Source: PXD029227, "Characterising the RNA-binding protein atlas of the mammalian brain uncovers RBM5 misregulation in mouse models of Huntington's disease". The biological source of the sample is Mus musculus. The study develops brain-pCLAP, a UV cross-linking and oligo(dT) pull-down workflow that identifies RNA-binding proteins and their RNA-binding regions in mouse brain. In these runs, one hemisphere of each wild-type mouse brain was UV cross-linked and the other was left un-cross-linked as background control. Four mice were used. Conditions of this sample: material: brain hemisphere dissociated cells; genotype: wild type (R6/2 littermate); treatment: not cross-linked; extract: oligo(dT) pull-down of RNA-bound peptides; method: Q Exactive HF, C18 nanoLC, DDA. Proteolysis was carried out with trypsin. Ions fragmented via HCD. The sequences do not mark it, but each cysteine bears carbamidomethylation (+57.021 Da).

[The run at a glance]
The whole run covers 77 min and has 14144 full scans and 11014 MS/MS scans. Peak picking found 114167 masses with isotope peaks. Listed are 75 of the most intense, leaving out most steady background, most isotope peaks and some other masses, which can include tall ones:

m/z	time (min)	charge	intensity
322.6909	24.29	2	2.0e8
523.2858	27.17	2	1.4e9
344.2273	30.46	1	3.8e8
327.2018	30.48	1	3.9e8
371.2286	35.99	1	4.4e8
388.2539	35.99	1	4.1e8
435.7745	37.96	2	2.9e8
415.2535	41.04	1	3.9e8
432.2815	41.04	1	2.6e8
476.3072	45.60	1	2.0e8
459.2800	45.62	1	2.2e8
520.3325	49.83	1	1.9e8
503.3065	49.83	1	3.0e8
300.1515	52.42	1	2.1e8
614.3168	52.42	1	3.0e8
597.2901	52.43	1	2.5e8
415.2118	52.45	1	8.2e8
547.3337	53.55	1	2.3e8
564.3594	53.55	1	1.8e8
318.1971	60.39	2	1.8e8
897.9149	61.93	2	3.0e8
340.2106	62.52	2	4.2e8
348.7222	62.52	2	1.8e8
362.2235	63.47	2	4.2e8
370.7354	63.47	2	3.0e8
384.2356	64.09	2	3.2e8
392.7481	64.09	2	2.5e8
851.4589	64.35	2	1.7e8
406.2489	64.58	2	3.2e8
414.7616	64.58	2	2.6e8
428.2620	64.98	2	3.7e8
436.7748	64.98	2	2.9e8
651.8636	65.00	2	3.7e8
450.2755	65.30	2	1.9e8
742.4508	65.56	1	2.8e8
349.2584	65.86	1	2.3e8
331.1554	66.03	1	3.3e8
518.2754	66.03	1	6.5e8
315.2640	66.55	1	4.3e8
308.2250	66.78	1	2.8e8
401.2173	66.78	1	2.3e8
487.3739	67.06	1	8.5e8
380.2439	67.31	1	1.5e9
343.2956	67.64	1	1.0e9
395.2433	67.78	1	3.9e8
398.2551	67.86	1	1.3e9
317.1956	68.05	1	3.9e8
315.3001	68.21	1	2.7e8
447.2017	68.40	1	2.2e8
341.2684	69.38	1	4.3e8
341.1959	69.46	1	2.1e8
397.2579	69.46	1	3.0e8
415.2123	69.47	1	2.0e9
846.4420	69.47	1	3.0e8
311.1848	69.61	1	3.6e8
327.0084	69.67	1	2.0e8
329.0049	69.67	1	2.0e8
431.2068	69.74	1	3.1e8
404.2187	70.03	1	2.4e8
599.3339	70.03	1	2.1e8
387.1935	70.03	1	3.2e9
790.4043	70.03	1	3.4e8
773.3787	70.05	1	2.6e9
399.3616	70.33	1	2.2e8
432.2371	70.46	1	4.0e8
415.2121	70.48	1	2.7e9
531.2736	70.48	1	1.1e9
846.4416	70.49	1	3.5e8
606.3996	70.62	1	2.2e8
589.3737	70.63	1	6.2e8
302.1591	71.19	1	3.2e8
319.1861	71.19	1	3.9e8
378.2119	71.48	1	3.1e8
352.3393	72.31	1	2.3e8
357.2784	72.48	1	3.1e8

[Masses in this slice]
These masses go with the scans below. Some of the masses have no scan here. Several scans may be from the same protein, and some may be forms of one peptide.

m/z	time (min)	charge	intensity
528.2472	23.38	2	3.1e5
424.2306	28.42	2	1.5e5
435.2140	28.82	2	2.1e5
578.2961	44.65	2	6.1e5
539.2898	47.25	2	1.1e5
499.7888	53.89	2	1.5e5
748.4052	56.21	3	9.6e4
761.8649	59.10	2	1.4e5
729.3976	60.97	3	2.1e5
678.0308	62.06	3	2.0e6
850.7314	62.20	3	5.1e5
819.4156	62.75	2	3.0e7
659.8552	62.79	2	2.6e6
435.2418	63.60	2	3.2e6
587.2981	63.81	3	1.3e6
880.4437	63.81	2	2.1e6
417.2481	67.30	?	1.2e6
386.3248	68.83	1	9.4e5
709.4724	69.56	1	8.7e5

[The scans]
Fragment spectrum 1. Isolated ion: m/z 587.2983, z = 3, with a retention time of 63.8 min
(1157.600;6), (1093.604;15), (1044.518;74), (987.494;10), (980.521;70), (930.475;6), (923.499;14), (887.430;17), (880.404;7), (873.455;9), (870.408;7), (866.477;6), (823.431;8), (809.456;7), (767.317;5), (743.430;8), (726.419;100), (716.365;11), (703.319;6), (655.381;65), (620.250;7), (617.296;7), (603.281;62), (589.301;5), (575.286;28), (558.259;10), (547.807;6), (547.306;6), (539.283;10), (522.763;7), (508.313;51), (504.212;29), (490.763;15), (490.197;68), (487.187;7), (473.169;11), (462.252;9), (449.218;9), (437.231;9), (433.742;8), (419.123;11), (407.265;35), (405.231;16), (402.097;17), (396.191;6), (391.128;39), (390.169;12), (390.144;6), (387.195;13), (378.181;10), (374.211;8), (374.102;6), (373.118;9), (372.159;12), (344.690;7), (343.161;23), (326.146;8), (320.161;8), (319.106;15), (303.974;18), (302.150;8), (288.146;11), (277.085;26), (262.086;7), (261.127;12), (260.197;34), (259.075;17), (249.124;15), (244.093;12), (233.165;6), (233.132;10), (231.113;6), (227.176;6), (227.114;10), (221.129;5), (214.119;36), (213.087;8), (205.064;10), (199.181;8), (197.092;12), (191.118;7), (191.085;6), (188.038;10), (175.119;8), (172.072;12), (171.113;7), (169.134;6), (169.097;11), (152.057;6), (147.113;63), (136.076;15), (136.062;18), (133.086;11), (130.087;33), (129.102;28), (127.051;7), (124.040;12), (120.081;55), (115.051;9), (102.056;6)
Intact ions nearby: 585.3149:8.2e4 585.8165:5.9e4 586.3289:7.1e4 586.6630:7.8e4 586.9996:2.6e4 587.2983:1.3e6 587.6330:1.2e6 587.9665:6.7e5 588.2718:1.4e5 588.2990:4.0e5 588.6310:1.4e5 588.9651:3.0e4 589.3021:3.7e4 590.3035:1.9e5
Assignments: 147.113 (y1), 260.197 (y2), 407.265 (y3), 508.313 (y4), 655.381 (y5), 726.419 (y6), 873.455 (y7), 437.231 (y7^2), 930.475 (y8), 987.494 (y9), 1044.518 (y10), 522.763 (y10^2), 1157.600 (y11), 214.119 (b2), 343.161 (b3), 490.197 (b4), 603.281 (b5), 716.365 (b6), 887.430 (b9), 129.102 (y1-H2O), 130.087 (y1-NH3), 809.456 (y7-CH4SO), 405.231 (y7-CH4SO^2), 866.477 (y8-CH4SO), 923.499 (y9-CH4SO), 980.521 (y10-CH4SO), 490.763 (y10-CH4SO^2), 1093.604 (y11-CH4SO), 197.092 (b2-NH3), 473.169 (b4-NH3), 539.283 (b5-CH4SO), 823.431 (b9-CH4SO), 870.408 (b9-NH3), 575.286 (a5), 115.051 (internal-GG), 171.113 (internal-IG), 172.072 (internal-GGG), 199.181 (internal-II-CO), 205.064 (internal-GM(+15.99)), 221.129 (internal-FT-CO), 227.176 (internal-II), 231.113 (internal-FT-H2O), 233.132 (internal-M(+15.99)I-CO), 244.093 (internal-NE), 249.124 (internal-FT), 259.075 (internal-EM(+15.99)-H2O), 261.127 (internal-M(+15.99)I), 262.086 (internal-GGM(+15.99)), 277.085 (internal-EM(+15.99)), 302.150 (internal-AFT-H2O), 319.106 (internal-GGGM(+15.99)), 320.161 (internal-AFT), 372.159 (internal-EM(+15.99)I-H2O), 373.118 (internal-NEM(+15.99)-H2O), 374.211 (internal-M(+15.99)II), 378.181 (internal-FTF-H2O), 390.169 (internal-EM(+15.99)I), 391.128 (internal-NEM(+15.99)), 396.191 (internal-FTF), 504.212 (internal-NEM(+15.99)I), 102.056 (imm E), 120.081 (imm F)
Suggested sequence: VNEM(+15.99)IIGGGM(+15.99)AFTFLK (prob. 99%)

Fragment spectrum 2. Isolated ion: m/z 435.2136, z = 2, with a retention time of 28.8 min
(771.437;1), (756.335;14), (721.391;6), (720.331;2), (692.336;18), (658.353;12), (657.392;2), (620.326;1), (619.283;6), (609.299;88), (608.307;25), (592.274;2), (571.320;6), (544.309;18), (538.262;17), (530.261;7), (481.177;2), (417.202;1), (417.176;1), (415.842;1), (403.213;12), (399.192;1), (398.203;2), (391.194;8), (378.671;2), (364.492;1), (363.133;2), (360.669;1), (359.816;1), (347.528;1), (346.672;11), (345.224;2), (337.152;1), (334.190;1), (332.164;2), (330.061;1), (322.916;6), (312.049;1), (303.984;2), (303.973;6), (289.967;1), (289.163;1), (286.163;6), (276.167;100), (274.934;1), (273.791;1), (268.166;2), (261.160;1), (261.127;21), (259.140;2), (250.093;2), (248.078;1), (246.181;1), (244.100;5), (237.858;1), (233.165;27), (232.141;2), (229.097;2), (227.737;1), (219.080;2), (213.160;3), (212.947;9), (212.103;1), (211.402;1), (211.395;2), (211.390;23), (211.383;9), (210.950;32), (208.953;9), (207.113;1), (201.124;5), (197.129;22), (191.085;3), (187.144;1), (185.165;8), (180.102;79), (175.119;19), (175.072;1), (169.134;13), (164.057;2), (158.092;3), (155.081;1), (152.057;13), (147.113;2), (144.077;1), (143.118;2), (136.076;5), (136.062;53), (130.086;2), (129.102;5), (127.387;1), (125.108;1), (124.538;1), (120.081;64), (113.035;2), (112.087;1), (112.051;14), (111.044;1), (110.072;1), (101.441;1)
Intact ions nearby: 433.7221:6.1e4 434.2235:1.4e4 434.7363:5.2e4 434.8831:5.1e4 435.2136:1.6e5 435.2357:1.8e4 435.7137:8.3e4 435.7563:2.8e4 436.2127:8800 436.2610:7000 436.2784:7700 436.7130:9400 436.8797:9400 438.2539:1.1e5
Assignments: 175.119 (y1), 276.167 (y2), 391.194 (y3), 538.262 (y4), 609.299 (y5), 756.335 (y6), 378.671 (y6^2), 261.127 (b2), 332.164 (b3), 158.092 (y1-NH3), 259.140 (y2-NH3), 592.274 (y5-NH3), 692.336 (y6-CH4SO), 346.672 (y6-CH4SO^2), 197.129 (b2-CH4SO), 268.166 (b3-CH4SO), 530.261 (b5-CH4SO), 403.213 (prec-CH4SO^2), 481.177 (internal-M(+15.99)AFD), 112.087 (imm R-NH3), 120.081 (imm F)
Suggested sequence: LM(+15.99)AFDTR (prob. 99%)
Probably mixed in: VLSPEAVR (2+), giving 213.160 (b2), 345.224 (y3), 571.320 (y5), 658.353 (y6), 771.437 (y7)

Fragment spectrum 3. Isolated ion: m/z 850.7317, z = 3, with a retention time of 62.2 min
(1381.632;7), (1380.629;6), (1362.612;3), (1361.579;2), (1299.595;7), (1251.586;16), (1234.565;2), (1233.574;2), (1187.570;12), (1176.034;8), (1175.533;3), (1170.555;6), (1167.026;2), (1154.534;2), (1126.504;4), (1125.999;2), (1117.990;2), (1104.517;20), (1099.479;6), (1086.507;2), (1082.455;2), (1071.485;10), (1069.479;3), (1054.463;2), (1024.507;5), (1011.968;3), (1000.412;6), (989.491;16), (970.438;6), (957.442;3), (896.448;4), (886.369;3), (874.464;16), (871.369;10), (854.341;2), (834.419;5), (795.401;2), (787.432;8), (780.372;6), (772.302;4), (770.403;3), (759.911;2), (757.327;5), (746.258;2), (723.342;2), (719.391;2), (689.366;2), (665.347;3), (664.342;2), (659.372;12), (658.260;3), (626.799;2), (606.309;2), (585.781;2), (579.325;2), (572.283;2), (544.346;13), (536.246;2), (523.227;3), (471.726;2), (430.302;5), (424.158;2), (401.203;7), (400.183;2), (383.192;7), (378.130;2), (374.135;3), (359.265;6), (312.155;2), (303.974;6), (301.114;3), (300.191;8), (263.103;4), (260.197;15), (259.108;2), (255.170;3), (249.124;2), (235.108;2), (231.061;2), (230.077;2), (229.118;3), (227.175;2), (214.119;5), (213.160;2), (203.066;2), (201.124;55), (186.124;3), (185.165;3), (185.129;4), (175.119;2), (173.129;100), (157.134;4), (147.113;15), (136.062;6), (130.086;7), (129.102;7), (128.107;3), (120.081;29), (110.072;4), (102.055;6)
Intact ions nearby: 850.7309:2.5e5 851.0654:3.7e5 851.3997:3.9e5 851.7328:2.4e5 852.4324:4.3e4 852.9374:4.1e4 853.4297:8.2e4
Assignments: 147.113 (y1), 260.197 (y2), 359.265 (y3), 430.302 (y4), 544.346 (y5), 659.372 (y6), 787.432 (y7), 874.464 (y8), 989.491 (y9), 1104.517 (y10), 1251.586 (y11), 1380.629 (y12), 1125.999 (y20^2), 1175.533 (y21^2), 201.124 (b2), 300.191 (b3), 723.342 (b7), 957.442 (b9), 1071.485 (b10), 536.246 (b10^2), 1170.555 (b11), 585.781 (b11^2), 1299.595 (b12), 129.102 (y1-H2O), 130.086 (y1-NH3), 770.403 (y7-NH3), 1086.507 (y10-H2O), 1233.574 (y11-H2O), 1234.565 (y11-NH3), 1362.612 (y12-H2O), 1167.026 (y21-NH3^2), 1054.463 (b10-NH3), 173.129 (a2), 185.165 (internal-IV-CO), 186.124 (internal-VN-CO), 203.066 (internal-DS), 213.160 (internal-IV), 214.119 (internal-VN), 229.118 (internal-VE), 230.077 (internal-NN(+0.98)), 231.061 (internal-DD), 235.108 (internal-SF), 263.103 (internal-FD), 301.114 (internal-DNA), 378.130 (internal-FDD), 400.183 (internal-DNAV), 424.158 (internal-NN(+0.98)GH), 102.055 (imm E), 110.072 (imm H), 120.081 (imm F), 1126.504 (y20^2 13C), 1176.034 (y21^2 13C), 1381.632 (y12 13C)
Suggested sequence: SIVNN(+0.98)GHSFNVEFDDSQDNAVLK (prob. 75%); alternatively SIVN(+0.98)NGHSFNVEFDDSQDNAVLK (prob. 15%)
These differ only in where the modification sits.

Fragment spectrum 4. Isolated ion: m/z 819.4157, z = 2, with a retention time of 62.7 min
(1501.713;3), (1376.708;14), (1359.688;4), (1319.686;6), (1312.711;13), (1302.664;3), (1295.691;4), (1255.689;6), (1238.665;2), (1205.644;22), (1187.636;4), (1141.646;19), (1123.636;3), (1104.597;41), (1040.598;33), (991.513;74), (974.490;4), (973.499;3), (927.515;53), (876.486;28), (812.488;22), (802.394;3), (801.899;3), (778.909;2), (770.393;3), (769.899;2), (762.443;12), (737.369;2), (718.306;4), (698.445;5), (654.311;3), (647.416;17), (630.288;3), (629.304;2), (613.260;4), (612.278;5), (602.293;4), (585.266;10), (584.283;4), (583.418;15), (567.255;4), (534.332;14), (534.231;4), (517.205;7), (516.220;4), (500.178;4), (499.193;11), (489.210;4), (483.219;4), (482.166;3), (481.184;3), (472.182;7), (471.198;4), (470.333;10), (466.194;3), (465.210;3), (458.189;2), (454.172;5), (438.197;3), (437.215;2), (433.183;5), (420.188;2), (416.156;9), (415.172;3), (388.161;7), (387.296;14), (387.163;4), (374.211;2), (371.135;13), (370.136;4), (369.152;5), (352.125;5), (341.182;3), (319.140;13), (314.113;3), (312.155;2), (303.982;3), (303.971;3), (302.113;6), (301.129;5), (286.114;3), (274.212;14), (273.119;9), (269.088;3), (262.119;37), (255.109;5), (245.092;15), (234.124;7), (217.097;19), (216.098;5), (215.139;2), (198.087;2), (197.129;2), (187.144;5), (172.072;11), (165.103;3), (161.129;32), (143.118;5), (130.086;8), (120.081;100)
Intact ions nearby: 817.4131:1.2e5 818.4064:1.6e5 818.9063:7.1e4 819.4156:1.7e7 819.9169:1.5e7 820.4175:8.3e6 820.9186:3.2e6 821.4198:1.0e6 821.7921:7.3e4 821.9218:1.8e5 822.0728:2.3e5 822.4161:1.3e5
Assignments: no assignments
Suggested sequence: none found

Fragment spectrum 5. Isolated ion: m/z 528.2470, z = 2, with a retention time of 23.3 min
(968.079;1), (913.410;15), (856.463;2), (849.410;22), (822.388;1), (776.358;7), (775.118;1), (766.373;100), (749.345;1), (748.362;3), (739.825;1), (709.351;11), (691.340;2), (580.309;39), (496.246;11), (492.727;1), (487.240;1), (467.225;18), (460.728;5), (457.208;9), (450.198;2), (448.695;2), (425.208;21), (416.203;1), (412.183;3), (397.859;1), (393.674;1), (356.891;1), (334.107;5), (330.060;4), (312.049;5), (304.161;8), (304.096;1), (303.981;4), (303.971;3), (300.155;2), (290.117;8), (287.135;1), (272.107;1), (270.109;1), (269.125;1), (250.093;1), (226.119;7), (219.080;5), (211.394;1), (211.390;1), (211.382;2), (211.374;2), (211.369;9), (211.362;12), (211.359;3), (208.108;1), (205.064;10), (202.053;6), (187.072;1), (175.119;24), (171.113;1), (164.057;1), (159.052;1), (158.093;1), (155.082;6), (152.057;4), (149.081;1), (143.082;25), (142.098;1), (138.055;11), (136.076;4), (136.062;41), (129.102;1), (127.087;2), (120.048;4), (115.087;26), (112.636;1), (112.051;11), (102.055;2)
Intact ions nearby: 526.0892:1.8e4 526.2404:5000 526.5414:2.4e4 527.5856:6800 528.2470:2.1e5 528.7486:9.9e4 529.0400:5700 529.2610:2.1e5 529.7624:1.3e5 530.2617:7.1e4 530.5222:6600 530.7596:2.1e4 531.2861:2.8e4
Assignments: 175.119 (y1), 304.161 (y2), 467.225 (y3), 580.309 (y4), 709.351 (y5), 766.373 (y6), 913.410 (y7), 457.208 (y7^2), 492.727 (y8^2), 143.082 (b2), 290.117 (b3), 158.093 (y1-NH3), 287.135 (y2-NH3), 450.198 (y3-NH3), 691.340 (y5-H2O), 748.362 (y6-H2O), 749.345 (y6-NH3), 849.410 (y7-CH4SO), 425.208 (y7-CH4SO^2), 448.695 (y7-NH3^2), 460.728 (y8-CH4SO^2), 226.119 (b3-CH4SO), 272.107 (b3-H2O), 412.183 (b5-CH4SO), 115.087 (a2), 496.246 (prec-CH4SO^2), 187.072 (internal-GE), 205.064 (internal-M(+15.99)G), 219.080 (internal-AM(+15.99)), 300.155 (internal-GEL), 334.107 (internal-M(+15.99)GE), 102.055 (imm E), 136.076 (imm Y)
Suggested sequence: AAM(+15.99)GELYER (prob. 99%)

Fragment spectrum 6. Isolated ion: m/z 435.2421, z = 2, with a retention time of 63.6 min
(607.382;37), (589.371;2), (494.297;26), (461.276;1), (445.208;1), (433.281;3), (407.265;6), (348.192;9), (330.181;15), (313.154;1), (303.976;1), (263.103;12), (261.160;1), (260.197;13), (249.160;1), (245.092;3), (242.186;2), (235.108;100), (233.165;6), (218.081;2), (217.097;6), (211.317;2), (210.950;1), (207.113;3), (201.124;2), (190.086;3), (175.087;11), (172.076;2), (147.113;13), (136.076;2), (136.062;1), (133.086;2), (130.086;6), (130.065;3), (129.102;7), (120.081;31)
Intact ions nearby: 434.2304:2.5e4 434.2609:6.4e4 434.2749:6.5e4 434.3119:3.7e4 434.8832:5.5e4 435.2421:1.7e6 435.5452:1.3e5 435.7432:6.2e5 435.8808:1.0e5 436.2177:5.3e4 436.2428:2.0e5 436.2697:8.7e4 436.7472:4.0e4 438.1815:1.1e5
Assignments: 147.113 (y1), 260.197 (y2), 407.265 (y3), 494.297 (y4), 607.382 (y5), 263.103 (b2), 129.102 (y1-H2O), 130.086 (y1-NH3), 242.186 (y2-H2O), 589.371 (y5-H2O), 245.092 (b2-H2O), 445.208 (b4-H2O), 235.108 (a2), 348.192 (a3), 201.124 (internal-IS), 233.165 (internal-FI-CO), 261.160 (internal-FI), 461.276 (internal-ISFI), 120.081 (imm F)
Suggested sequence: DFISFIK (prob. 99%)

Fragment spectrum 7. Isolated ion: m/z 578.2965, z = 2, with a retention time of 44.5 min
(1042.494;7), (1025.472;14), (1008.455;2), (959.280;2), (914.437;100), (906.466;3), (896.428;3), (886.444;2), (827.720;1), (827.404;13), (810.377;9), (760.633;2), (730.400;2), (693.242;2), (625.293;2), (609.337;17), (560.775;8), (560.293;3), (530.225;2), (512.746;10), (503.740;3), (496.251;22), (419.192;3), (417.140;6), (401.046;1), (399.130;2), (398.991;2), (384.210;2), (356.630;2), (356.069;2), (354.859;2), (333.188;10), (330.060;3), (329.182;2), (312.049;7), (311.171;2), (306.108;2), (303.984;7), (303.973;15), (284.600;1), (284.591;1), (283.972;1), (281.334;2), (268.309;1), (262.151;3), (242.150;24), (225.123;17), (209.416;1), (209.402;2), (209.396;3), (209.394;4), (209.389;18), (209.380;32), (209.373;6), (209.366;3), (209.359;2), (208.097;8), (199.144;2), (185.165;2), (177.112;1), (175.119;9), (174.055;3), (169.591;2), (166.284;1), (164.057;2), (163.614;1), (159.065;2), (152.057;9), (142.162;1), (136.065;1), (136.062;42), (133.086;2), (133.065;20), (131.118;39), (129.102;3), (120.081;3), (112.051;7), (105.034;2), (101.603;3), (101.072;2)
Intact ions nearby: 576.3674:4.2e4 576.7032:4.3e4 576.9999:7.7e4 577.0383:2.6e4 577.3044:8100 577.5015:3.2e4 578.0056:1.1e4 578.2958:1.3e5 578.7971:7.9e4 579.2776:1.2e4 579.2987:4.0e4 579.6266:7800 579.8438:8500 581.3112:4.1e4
Assignments: 175.119 (y1), 262.151 (y2), 333.188 (y3), 496.251 (y4), 609.337 (y5), 827.404 (y6), 914.437 (y7), 1042.494 (y8), 242.150 (b2), 329.182 (b3), 810.377 (y6-NH3), 896.428 (y7-H2O), 1025.472 (y8-NH3), 512.746 (y8-H2O^2), 225.123 (b2-NH3), 311.171 (b3-H2O), 530.225 (b4-NH3), 306.108 (internal-SW(+31.99)), 419.192 (internal-SW(+31.99)L), 101.072 (imm Q)
Suggested sequence: LQSW(+31.99)LYASR (prob. 90%)

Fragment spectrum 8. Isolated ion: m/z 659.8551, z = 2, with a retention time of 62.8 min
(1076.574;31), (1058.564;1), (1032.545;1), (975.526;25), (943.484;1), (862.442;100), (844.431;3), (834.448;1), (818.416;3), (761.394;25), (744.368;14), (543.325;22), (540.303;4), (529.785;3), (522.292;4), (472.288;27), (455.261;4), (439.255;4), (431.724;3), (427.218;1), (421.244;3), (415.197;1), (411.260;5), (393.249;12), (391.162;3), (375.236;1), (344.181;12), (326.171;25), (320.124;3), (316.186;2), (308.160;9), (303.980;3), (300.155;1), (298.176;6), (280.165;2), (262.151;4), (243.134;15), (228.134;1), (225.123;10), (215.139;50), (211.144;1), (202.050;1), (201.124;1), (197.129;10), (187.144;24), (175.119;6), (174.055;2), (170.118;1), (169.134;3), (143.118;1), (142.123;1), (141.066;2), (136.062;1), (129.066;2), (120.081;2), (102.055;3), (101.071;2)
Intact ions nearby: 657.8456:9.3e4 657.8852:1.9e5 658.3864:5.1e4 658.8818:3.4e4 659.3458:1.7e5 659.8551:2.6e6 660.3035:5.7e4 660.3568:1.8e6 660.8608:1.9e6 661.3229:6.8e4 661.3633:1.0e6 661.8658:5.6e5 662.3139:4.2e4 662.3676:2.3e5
Assignments: 175.119 (y1), 262.151 (y2), 375.236 (y3), 472.288 (y4), 543.325 (y5), 761.394 (y6), 862.442 (y7), 431.724 (y7^2), 975.526 (y8), 1076.574 (y9), 243.134 (b2), 344.181 (b3), 455.261 (y4-NH3), 744.368 (y6-NH3), 844.431 (y7-H2O), 1058.564 (y9-H2O), 529.785 (y9-H2O^2), 225.123 (b2-H2O), 326.171 (b3-H2O), 439.255 (b4-H2O), 540.303 (b5-H2O), 102.055 (a1), 215.139 (a2), 316.186 (a3), 201.124 (internal-LS), 211.144 (internal-PL), 280.165 (internal-PLS-H2O), 298.176 (internal-PLS), 320.124 (internal-TW(+31.99)), 391.162 (internal-TW(+31.99)A)
Suggested sequence: ELTITW(+31.99)APLSR (prob. 90%)

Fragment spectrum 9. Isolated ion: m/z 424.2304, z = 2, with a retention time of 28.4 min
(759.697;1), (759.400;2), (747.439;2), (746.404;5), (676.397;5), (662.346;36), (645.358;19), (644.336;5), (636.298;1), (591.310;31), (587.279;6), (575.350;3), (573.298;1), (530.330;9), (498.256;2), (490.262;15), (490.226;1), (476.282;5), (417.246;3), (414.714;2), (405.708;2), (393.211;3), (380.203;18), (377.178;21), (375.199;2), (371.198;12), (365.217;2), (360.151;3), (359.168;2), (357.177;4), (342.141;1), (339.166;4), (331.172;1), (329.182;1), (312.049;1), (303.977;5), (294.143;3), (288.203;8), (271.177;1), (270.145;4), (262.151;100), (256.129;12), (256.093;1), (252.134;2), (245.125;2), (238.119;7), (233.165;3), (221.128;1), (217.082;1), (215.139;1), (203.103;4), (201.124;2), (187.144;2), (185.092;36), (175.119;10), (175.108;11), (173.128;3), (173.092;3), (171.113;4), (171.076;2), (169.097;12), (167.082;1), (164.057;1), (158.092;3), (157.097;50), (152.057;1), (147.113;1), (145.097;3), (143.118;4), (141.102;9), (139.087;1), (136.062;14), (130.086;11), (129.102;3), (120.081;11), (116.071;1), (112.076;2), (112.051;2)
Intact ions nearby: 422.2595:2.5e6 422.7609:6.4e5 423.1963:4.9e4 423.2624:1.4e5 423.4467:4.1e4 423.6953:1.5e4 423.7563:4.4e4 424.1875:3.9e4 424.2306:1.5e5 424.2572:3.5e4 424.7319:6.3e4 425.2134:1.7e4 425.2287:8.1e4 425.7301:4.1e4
Assignments: 175.119 (y1), 288.203 (y2), 417.246 (y3), 530.330 (y4), 645.358 (y5), 746.404 (y6), 203.103 (b2), 158.092 (y1-NH3), 271.177 (y2-NH3), 185.092 (b2-H2O), 175.108 (a2)
Suggested sequence: TTDLEIR (prob. 99%)

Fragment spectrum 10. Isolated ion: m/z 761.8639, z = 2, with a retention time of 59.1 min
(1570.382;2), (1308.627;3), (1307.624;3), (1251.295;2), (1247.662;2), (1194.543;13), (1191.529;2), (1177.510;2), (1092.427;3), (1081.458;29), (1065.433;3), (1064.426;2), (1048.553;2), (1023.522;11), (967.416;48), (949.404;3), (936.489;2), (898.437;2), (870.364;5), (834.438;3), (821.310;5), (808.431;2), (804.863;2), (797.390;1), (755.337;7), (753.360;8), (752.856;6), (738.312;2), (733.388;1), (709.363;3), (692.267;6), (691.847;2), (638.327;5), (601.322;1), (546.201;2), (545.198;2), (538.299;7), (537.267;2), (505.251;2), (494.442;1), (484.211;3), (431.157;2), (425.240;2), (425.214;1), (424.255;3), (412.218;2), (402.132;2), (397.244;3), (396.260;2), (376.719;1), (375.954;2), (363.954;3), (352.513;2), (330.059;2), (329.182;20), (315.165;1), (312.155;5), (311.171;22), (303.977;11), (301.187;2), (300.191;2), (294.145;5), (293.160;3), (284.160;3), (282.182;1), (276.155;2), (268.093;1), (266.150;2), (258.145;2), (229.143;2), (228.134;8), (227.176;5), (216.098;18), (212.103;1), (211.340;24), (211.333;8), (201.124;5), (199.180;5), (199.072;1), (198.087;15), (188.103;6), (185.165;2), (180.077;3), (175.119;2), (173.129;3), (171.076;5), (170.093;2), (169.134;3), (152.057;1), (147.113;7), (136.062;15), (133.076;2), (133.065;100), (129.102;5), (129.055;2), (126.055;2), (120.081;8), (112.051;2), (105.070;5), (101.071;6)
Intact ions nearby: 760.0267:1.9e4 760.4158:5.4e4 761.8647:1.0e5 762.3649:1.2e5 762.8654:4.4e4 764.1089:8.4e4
Assignments: 147.113 (y1), 276.155 (y2), 537.267 (y4), 755.337 (y5), 870.364 (y6), 967.416 (y7), 484.211 (y7^2), 1081.458 (y8), 1194.543 (y9), 1307.624 (y10), 216.098 (b2), 329.182 (b3), 129.102 (y1-H2O), 258.145 (y2-H2O), 738.312 (y5-NH3), 949.404 (y7-H2O), 1064.426 (y8-NH3), 1177.510 (y9-NH3), 198.087 (b2-H2O), 199.072 (b2-NH3), 311.171 (b3-H2O), 312.155 (b3-NH3), 424.255 (b4-H2O), 425.240 (b4-NH3), 538.299 (b5-H2O), 101.071 (a1), 188.103 (a2), 301.187 (a3), 752.856 (prec-H2O^2), 173.129 (internal-SI-CO), 199.180 (internal-II-CO), 201.124 (internal-SI), 212.103 (internal-NP), 227.176 (internal-II), 228.134 (internal-IN), 431.157 (internal-PDW(+31.99)), 545.198 (internal-NPDW(+31.99)), 692.267 (internal-PDW(+31.99)NF), 821.310 (internal-PDW(+31.99)NFE), 120.081 (imm F), 753.360 (prec-H2O^2 13C), 1308.627 (y10 13C)
Suggested sequence: QSIINPDW(+31.99)NFEK (prob. 90%)

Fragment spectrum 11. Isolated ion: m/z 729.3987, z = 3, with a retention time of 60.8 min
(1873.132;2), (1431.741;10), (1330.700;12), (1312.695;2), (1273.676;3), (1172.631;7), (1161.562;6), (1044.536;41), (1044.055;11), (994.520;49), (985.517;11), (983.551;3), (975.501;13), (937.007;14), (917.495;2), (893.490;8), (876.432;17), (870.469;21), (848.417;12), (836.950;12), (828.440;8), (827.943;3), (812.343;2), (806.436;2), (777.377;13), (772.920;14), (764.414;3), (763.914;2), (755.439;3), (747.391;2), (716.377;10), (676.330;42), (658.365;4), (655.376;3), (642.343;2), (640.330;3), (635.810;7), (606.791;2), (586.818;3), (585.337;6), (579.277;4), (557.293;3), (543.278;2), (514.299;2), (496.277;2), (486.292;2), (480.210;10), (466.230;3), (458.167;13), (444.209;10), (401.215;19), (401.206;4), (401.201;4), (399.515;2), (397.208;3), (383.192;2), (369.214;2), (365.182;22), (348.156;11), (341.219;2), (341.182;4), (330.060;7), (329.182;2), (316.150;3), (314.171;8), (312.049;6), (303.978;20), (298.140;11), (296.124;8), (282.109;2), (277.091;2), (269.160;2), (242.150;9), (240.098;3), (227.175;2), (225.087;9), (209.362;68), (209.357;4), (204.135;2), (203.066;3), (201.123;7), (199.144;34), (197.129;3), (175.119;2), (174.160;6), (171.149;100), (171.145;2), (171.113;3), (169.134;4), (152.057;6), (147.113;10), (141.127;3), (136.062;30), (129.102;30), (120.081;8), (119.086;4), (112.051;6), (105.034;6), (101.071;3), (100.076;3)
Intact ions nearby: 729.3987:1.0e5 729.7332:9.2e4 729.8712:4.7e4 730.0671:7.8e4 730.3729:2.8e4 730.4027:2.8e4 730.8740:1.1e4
Assignments: 147.113 (y1), 365.182 (y2), 480.210 (y3), 579.277 (y4), 676.330 (y5), 777.377 (y6), 848.417 (y7), 1044.536 (y9), 1172.631 (y10), 586.818 (y10^2), 1273.676 (y11), 1330.700 (y12), 1431.741 (y13), 716.377 (y13^2), 772.920 (y14^2), 836.950 (y15^2), 893.490 (y16^2), 937.007 (y17^2), 994.520 (y18^2), 1044.055 (y19^2), 199.144 (b2), 314.171 (b3), 401.201 (b4), 642.343 (b6), 129.102 (y1-H2O), 348.156 (y2-NH3), 1312.695 (y12-H2O), 763.914 (y14-H2O^2), 764.414 (y14-NH3^2), 827.943 (y15-H2O^2), 828.440 (y15-NH3^2), 985.517 (y18-H2O^2), 383.192 (b4-H2O), 496.277 (b5-H2O), 171.149 (a2), 169.134 (internal-PV-CO), 171.113 (internal-VA), 197.129 (internal-PV), 201.123 (internal-SL), 203.066 (internal-DS), 242.150 (internal-LQ), 298.140 (internal-DSL-H2O), 316.150 (internal-DSL), 329.182 (internal-SLQ), 369.214 (internal-PVAT), 444.209 (internal-DSLQ), 101.071 (imm Q)
Suggested sequence: VVDSLQLTGTKPVATPVDW(+31.99)K (prob. 90%)

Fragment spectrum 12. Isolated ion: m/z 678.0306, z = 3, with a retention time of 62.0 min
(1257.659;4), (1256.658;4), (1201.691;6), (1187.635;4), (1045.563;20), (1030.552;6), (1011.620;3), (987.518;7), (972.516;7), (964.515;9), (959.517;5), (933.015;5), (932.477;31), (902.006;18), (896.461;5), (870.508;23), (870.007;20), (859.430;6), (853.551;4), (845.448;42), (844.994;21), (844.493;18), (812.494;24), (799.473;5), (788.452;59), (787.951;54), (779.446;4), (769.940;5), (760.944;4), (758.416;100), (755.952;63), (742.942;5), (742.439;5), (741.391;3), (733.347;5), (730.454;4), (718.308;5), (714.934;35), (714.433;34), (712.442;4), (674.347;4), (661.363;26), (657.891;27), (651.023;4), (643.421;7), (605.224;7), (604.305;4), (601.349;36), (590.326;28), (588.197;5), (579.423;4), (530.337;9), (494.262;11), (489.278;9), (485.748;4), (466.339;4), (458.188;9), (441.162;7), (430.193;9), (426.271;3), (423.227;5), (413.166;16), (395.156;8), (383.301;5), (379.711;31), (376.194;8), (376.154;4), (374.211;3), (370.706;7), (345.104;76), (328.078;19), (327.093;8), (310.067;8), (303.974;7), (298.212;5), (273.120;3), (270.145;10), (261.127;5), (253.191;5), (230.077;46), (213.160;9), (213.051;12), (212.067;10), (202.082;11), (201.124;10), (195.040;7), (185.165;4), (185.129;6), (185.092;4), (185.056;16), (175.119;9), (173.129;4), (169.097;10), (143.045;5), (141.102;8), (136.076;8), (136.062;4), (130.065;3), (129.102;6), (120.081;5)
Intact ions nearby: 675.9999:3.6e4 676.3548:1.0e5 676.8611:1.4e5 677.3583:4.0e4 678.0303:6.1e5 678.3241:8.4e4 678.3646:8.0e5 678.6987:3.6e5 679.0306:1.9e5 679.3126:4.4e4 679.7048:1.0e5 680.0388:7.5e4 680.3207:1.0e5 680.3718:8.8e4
Assignments: no assignments
Suggested sequence: unknown

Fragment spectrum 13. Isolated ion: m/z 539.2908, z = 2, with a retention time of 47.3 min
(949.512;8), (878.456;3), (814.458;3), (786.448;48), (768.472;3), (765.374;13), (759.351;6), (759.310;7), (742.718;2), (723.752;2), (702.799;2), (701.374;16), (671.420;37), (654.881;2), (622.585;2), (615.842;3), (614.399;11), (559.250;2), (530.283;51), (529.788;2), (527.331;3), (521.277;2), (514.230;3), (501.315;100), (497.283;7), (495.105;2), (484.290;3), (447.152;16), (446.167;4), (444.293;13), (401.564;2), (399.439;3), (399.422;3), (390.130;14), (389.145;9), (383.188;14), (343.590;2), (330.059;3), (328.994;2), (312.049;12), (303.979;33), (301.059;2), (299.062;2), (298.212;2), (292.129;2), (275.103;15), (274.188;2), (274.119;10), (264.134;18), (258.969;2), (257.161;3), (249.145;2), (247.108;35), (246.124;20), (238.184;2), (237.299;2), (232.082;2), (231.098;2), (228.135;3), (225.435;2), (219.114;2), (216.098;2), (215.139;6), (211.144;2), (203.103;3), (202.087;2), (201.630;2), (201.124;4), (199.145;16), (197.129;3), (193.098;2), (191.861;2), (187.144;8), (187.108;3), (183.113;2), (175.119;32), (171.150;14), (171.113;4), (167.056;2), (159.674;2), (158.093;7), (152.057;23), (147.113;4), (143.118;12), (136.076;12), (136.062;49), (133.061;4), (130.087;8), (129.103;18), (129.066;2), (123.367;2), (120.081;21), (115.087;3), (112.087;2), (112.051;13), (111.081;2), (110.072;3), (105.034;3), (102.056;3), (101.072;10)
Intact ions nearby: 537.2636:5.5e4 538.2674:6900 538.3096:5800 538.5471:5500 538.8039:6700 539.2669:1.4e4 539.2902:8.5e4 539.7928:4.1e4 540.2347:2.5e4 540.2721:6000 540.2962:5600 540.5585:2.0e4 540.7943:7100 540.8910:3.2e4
Assignments: 175.119 (y1), 274.188 (y2), 444.293 (y4), 501.315 (y5), 614.399 (y6), 671.420 (y7), 786.448 (y8), 949.512 (y9), 292.129 (b2), 158.093 (y1-NH3), 257.161 (y2-NH3), 484.290 (y5-NH3), 274.119 (b2-H2O), 275.103 (b2-NH3), 389.145 (b3-H2O), 390.130 (b3-NH3), 446.167 (b4-H2O), 447.152 (b4-NH3), 559.250 (b5-H2O), 101.072 (a1), 264.134 (a2), 530.283 (prec-H2O^2), 143.118 (internal-GI-CO), 171.113 (internal-GI), 228.135 (internal-GIG), 112.087 (imm R-NH3), 136.076 (imm Y)
Suggested sequence: QYDGIGGLVR (prob. 99%)

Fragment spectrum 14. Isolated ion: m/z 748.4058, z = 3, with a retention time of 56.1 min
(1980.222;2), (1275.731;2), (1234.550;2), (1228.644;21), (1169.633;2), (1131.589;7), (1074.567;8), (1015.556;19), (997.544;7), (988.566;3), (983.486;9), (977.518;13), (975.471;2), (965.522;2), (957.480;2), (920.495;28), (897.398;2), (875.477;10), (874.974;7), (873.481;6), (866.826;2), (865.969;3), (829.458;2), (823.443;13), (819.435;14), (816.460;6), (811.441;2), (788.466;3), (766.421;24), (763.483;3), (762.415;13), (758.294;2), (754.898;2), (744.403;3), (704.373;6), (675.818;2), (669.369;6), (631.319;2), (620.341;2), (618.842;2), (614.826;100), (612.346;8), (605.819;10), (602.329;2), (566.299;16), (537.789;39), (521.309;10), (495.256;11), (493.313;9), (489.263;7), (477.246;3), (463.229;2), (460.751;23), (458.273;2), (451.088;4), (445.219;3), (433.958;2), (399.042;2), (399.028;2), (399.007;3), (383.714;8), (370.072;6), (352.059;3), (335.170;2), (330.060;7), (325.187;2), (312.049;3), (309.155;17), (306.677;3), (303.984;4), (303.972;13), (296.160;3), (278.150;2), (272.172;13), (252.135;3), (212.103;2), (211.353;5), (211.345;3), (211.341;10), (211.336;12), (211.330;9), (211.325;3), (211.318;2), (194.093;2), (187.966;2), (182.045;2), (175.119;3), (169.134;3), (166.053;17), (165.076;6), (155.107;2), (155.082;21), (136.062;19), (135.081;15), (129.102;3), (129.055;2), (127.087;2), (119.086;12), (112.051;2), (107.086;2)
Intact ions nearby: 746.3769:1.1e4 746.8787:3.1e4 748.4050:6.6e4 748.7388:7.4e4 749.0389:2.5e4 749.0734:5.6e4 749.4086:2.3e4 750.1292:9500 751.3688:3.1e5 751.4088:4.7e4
Assignments: 175.119 (y1), 272.172 (y2), 458.273 (y4), 612.346 (y6), 306.677 (y6^2), 669.369 (y7), 766.421 (y8), 383.714 (y8^2), 823.443 (y9), 920.495 (y10), 460.751 (y10^2), 977.518 (y11), 489.263 (y11^2), 1074.567 (y12), 537.789 (y12^2), 1131.589 (y13), 566.299 (y13^2), 1228.644 (y14), 614.826 (y14^2), 874.974 (y20^2), 495.256 (b6), 762.415 (b9), 819.435 (b10), 1015.556 (b12), 1169.633 (b14), 605.819 (y14-H2O^2), 704.373 (y16-NH3^2), 865.969 (y20-H2O^2), 965.522 (y22-NH3^2), 477.246 (b6-H2O), 631.319 (b8-H2O), 744.403 (b9-H2O), 997.544 (b12-H2O), 127.087 (internal-GP-CO), 155.082 (internal-GP), 212.103 (internal-GPG), 252.135 (internal-GPP), 278.150 (internal-PPT-H2O), 296.160 (internal-PPT), 309.155 (internal-PGPG), 325.187 (internal-PGLG), 463.229 (internal-PGPGPG), 521.309 (internal-PGLGPV), 875.477 (y20^2 13C)
Suggested sequence: AAGPPTPGLGPVPGPGPGPGPGSVPR (prob. 99%)

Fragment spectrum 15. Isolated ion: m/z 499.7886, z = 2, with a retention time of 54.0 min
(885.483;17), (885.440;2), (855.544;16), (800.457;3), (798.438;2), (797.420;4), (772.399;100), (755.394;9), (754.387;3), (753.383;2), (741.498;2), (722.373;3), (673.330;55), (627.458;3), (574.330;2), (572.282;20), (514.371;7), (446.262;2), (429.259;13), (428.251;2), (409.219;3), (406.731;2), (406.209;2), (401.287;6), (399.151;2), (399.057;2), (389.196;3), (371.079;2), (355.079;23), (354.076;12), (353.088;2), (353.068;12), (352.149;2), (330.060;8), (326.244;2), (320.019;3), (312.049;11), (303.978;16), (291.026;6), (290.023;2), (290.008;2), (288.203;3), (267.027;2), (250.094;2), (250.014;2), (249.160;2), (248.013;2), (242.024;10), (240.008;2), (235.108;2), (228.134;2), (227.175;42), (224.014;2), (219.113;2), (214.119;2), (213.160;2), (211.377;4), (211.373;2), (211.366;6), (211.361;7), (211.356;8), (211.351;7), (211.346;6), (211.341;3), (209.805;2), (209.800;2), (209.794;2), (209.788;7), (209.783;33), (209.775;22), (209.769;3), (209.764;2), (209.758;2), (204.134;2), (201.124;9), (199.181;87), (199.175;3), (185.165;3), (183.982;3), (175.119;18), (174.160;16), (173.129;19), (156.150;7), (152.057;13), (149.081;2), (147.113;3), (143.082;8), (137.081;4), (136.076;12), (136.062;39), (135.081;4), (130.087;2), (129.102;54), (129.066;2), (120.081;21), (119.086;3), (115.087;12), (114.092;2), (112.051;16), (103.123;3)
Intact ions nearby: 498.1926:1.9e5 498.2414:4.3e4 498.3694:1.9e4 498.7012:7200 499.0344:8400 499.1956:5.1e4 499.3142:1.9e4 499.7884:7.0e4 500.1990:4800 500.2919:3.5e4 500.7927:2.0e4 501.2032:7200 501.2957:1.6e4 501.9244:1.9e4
Assignments: 175.119 (y1), 409.219 (y3), 572.282 (y4), 673.330 (y5), 772.399 (y6), 885.483 (y7), 227.175 (b2), 326.244 (b3), 754.387 (y6-H2O), 199.181 (a2), 352.149 (internal-TYS), 120.081 (imm F), 136.076 (imm Y)
Suggested sequence: ILVTYSFR (prob. 99%)
Probably mixed in: AAGGNLLILR (2+), giving 143.082 (b2), 288.203 (y2), 401.287 (y3), 514.371 (y4), 627.458 (y5), 741.498 (y6), 855.544 (y8)

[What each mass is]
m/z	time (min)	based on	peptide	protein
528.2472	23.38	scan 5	AAM(+15.99)GELYER	Nefh
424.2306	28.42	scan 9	TTDLEIR	Ctnnd2
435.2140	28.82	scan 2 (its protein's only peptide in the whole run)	LM(+15.99)AFDTR	Gna13 (rests on one peptide)
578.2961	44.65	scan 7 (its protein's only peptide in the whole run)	LQSW(+31.99)LYASR	Ndufa10 (rests on one peptide)
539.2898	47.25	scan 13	QYDGIGGLVR	Ryr2
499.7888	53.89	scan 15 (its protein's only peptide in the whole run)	ILVTYSFR	Iqsec2 (rests on one peptide)
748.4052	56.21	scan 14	AAGPPTPGLGPVPGPGPGPGPGSVPR	Bsn
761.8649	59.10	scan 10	QSIINPDW(+31.99)NFEK	Nsf
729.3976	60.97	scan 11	VVDSLQLTGTKPVATPVDW(+31.99)K	Prdx6
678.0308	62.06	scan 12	unknown	-
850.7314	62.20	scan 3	SIVNN(+0.98)GHSFNVEFDDSQDNAVLK (site uncertain)	Ca2
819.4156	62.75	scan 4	unknown	-
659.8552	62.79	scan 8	ELTITW(+31.99)APLSR	Cntn1
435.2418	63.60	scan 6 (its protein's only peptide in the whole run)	DFISFIK	Grin2a (rests on one peptide)
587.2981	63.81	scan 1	VNEM(+15.99)IIGGGM(+15.99)AFTFLK	Pgk1
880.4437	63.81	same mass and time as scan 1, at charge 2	VNEM(+15.99)IIGGGM(+15.99)AFTFLK	Pgk1
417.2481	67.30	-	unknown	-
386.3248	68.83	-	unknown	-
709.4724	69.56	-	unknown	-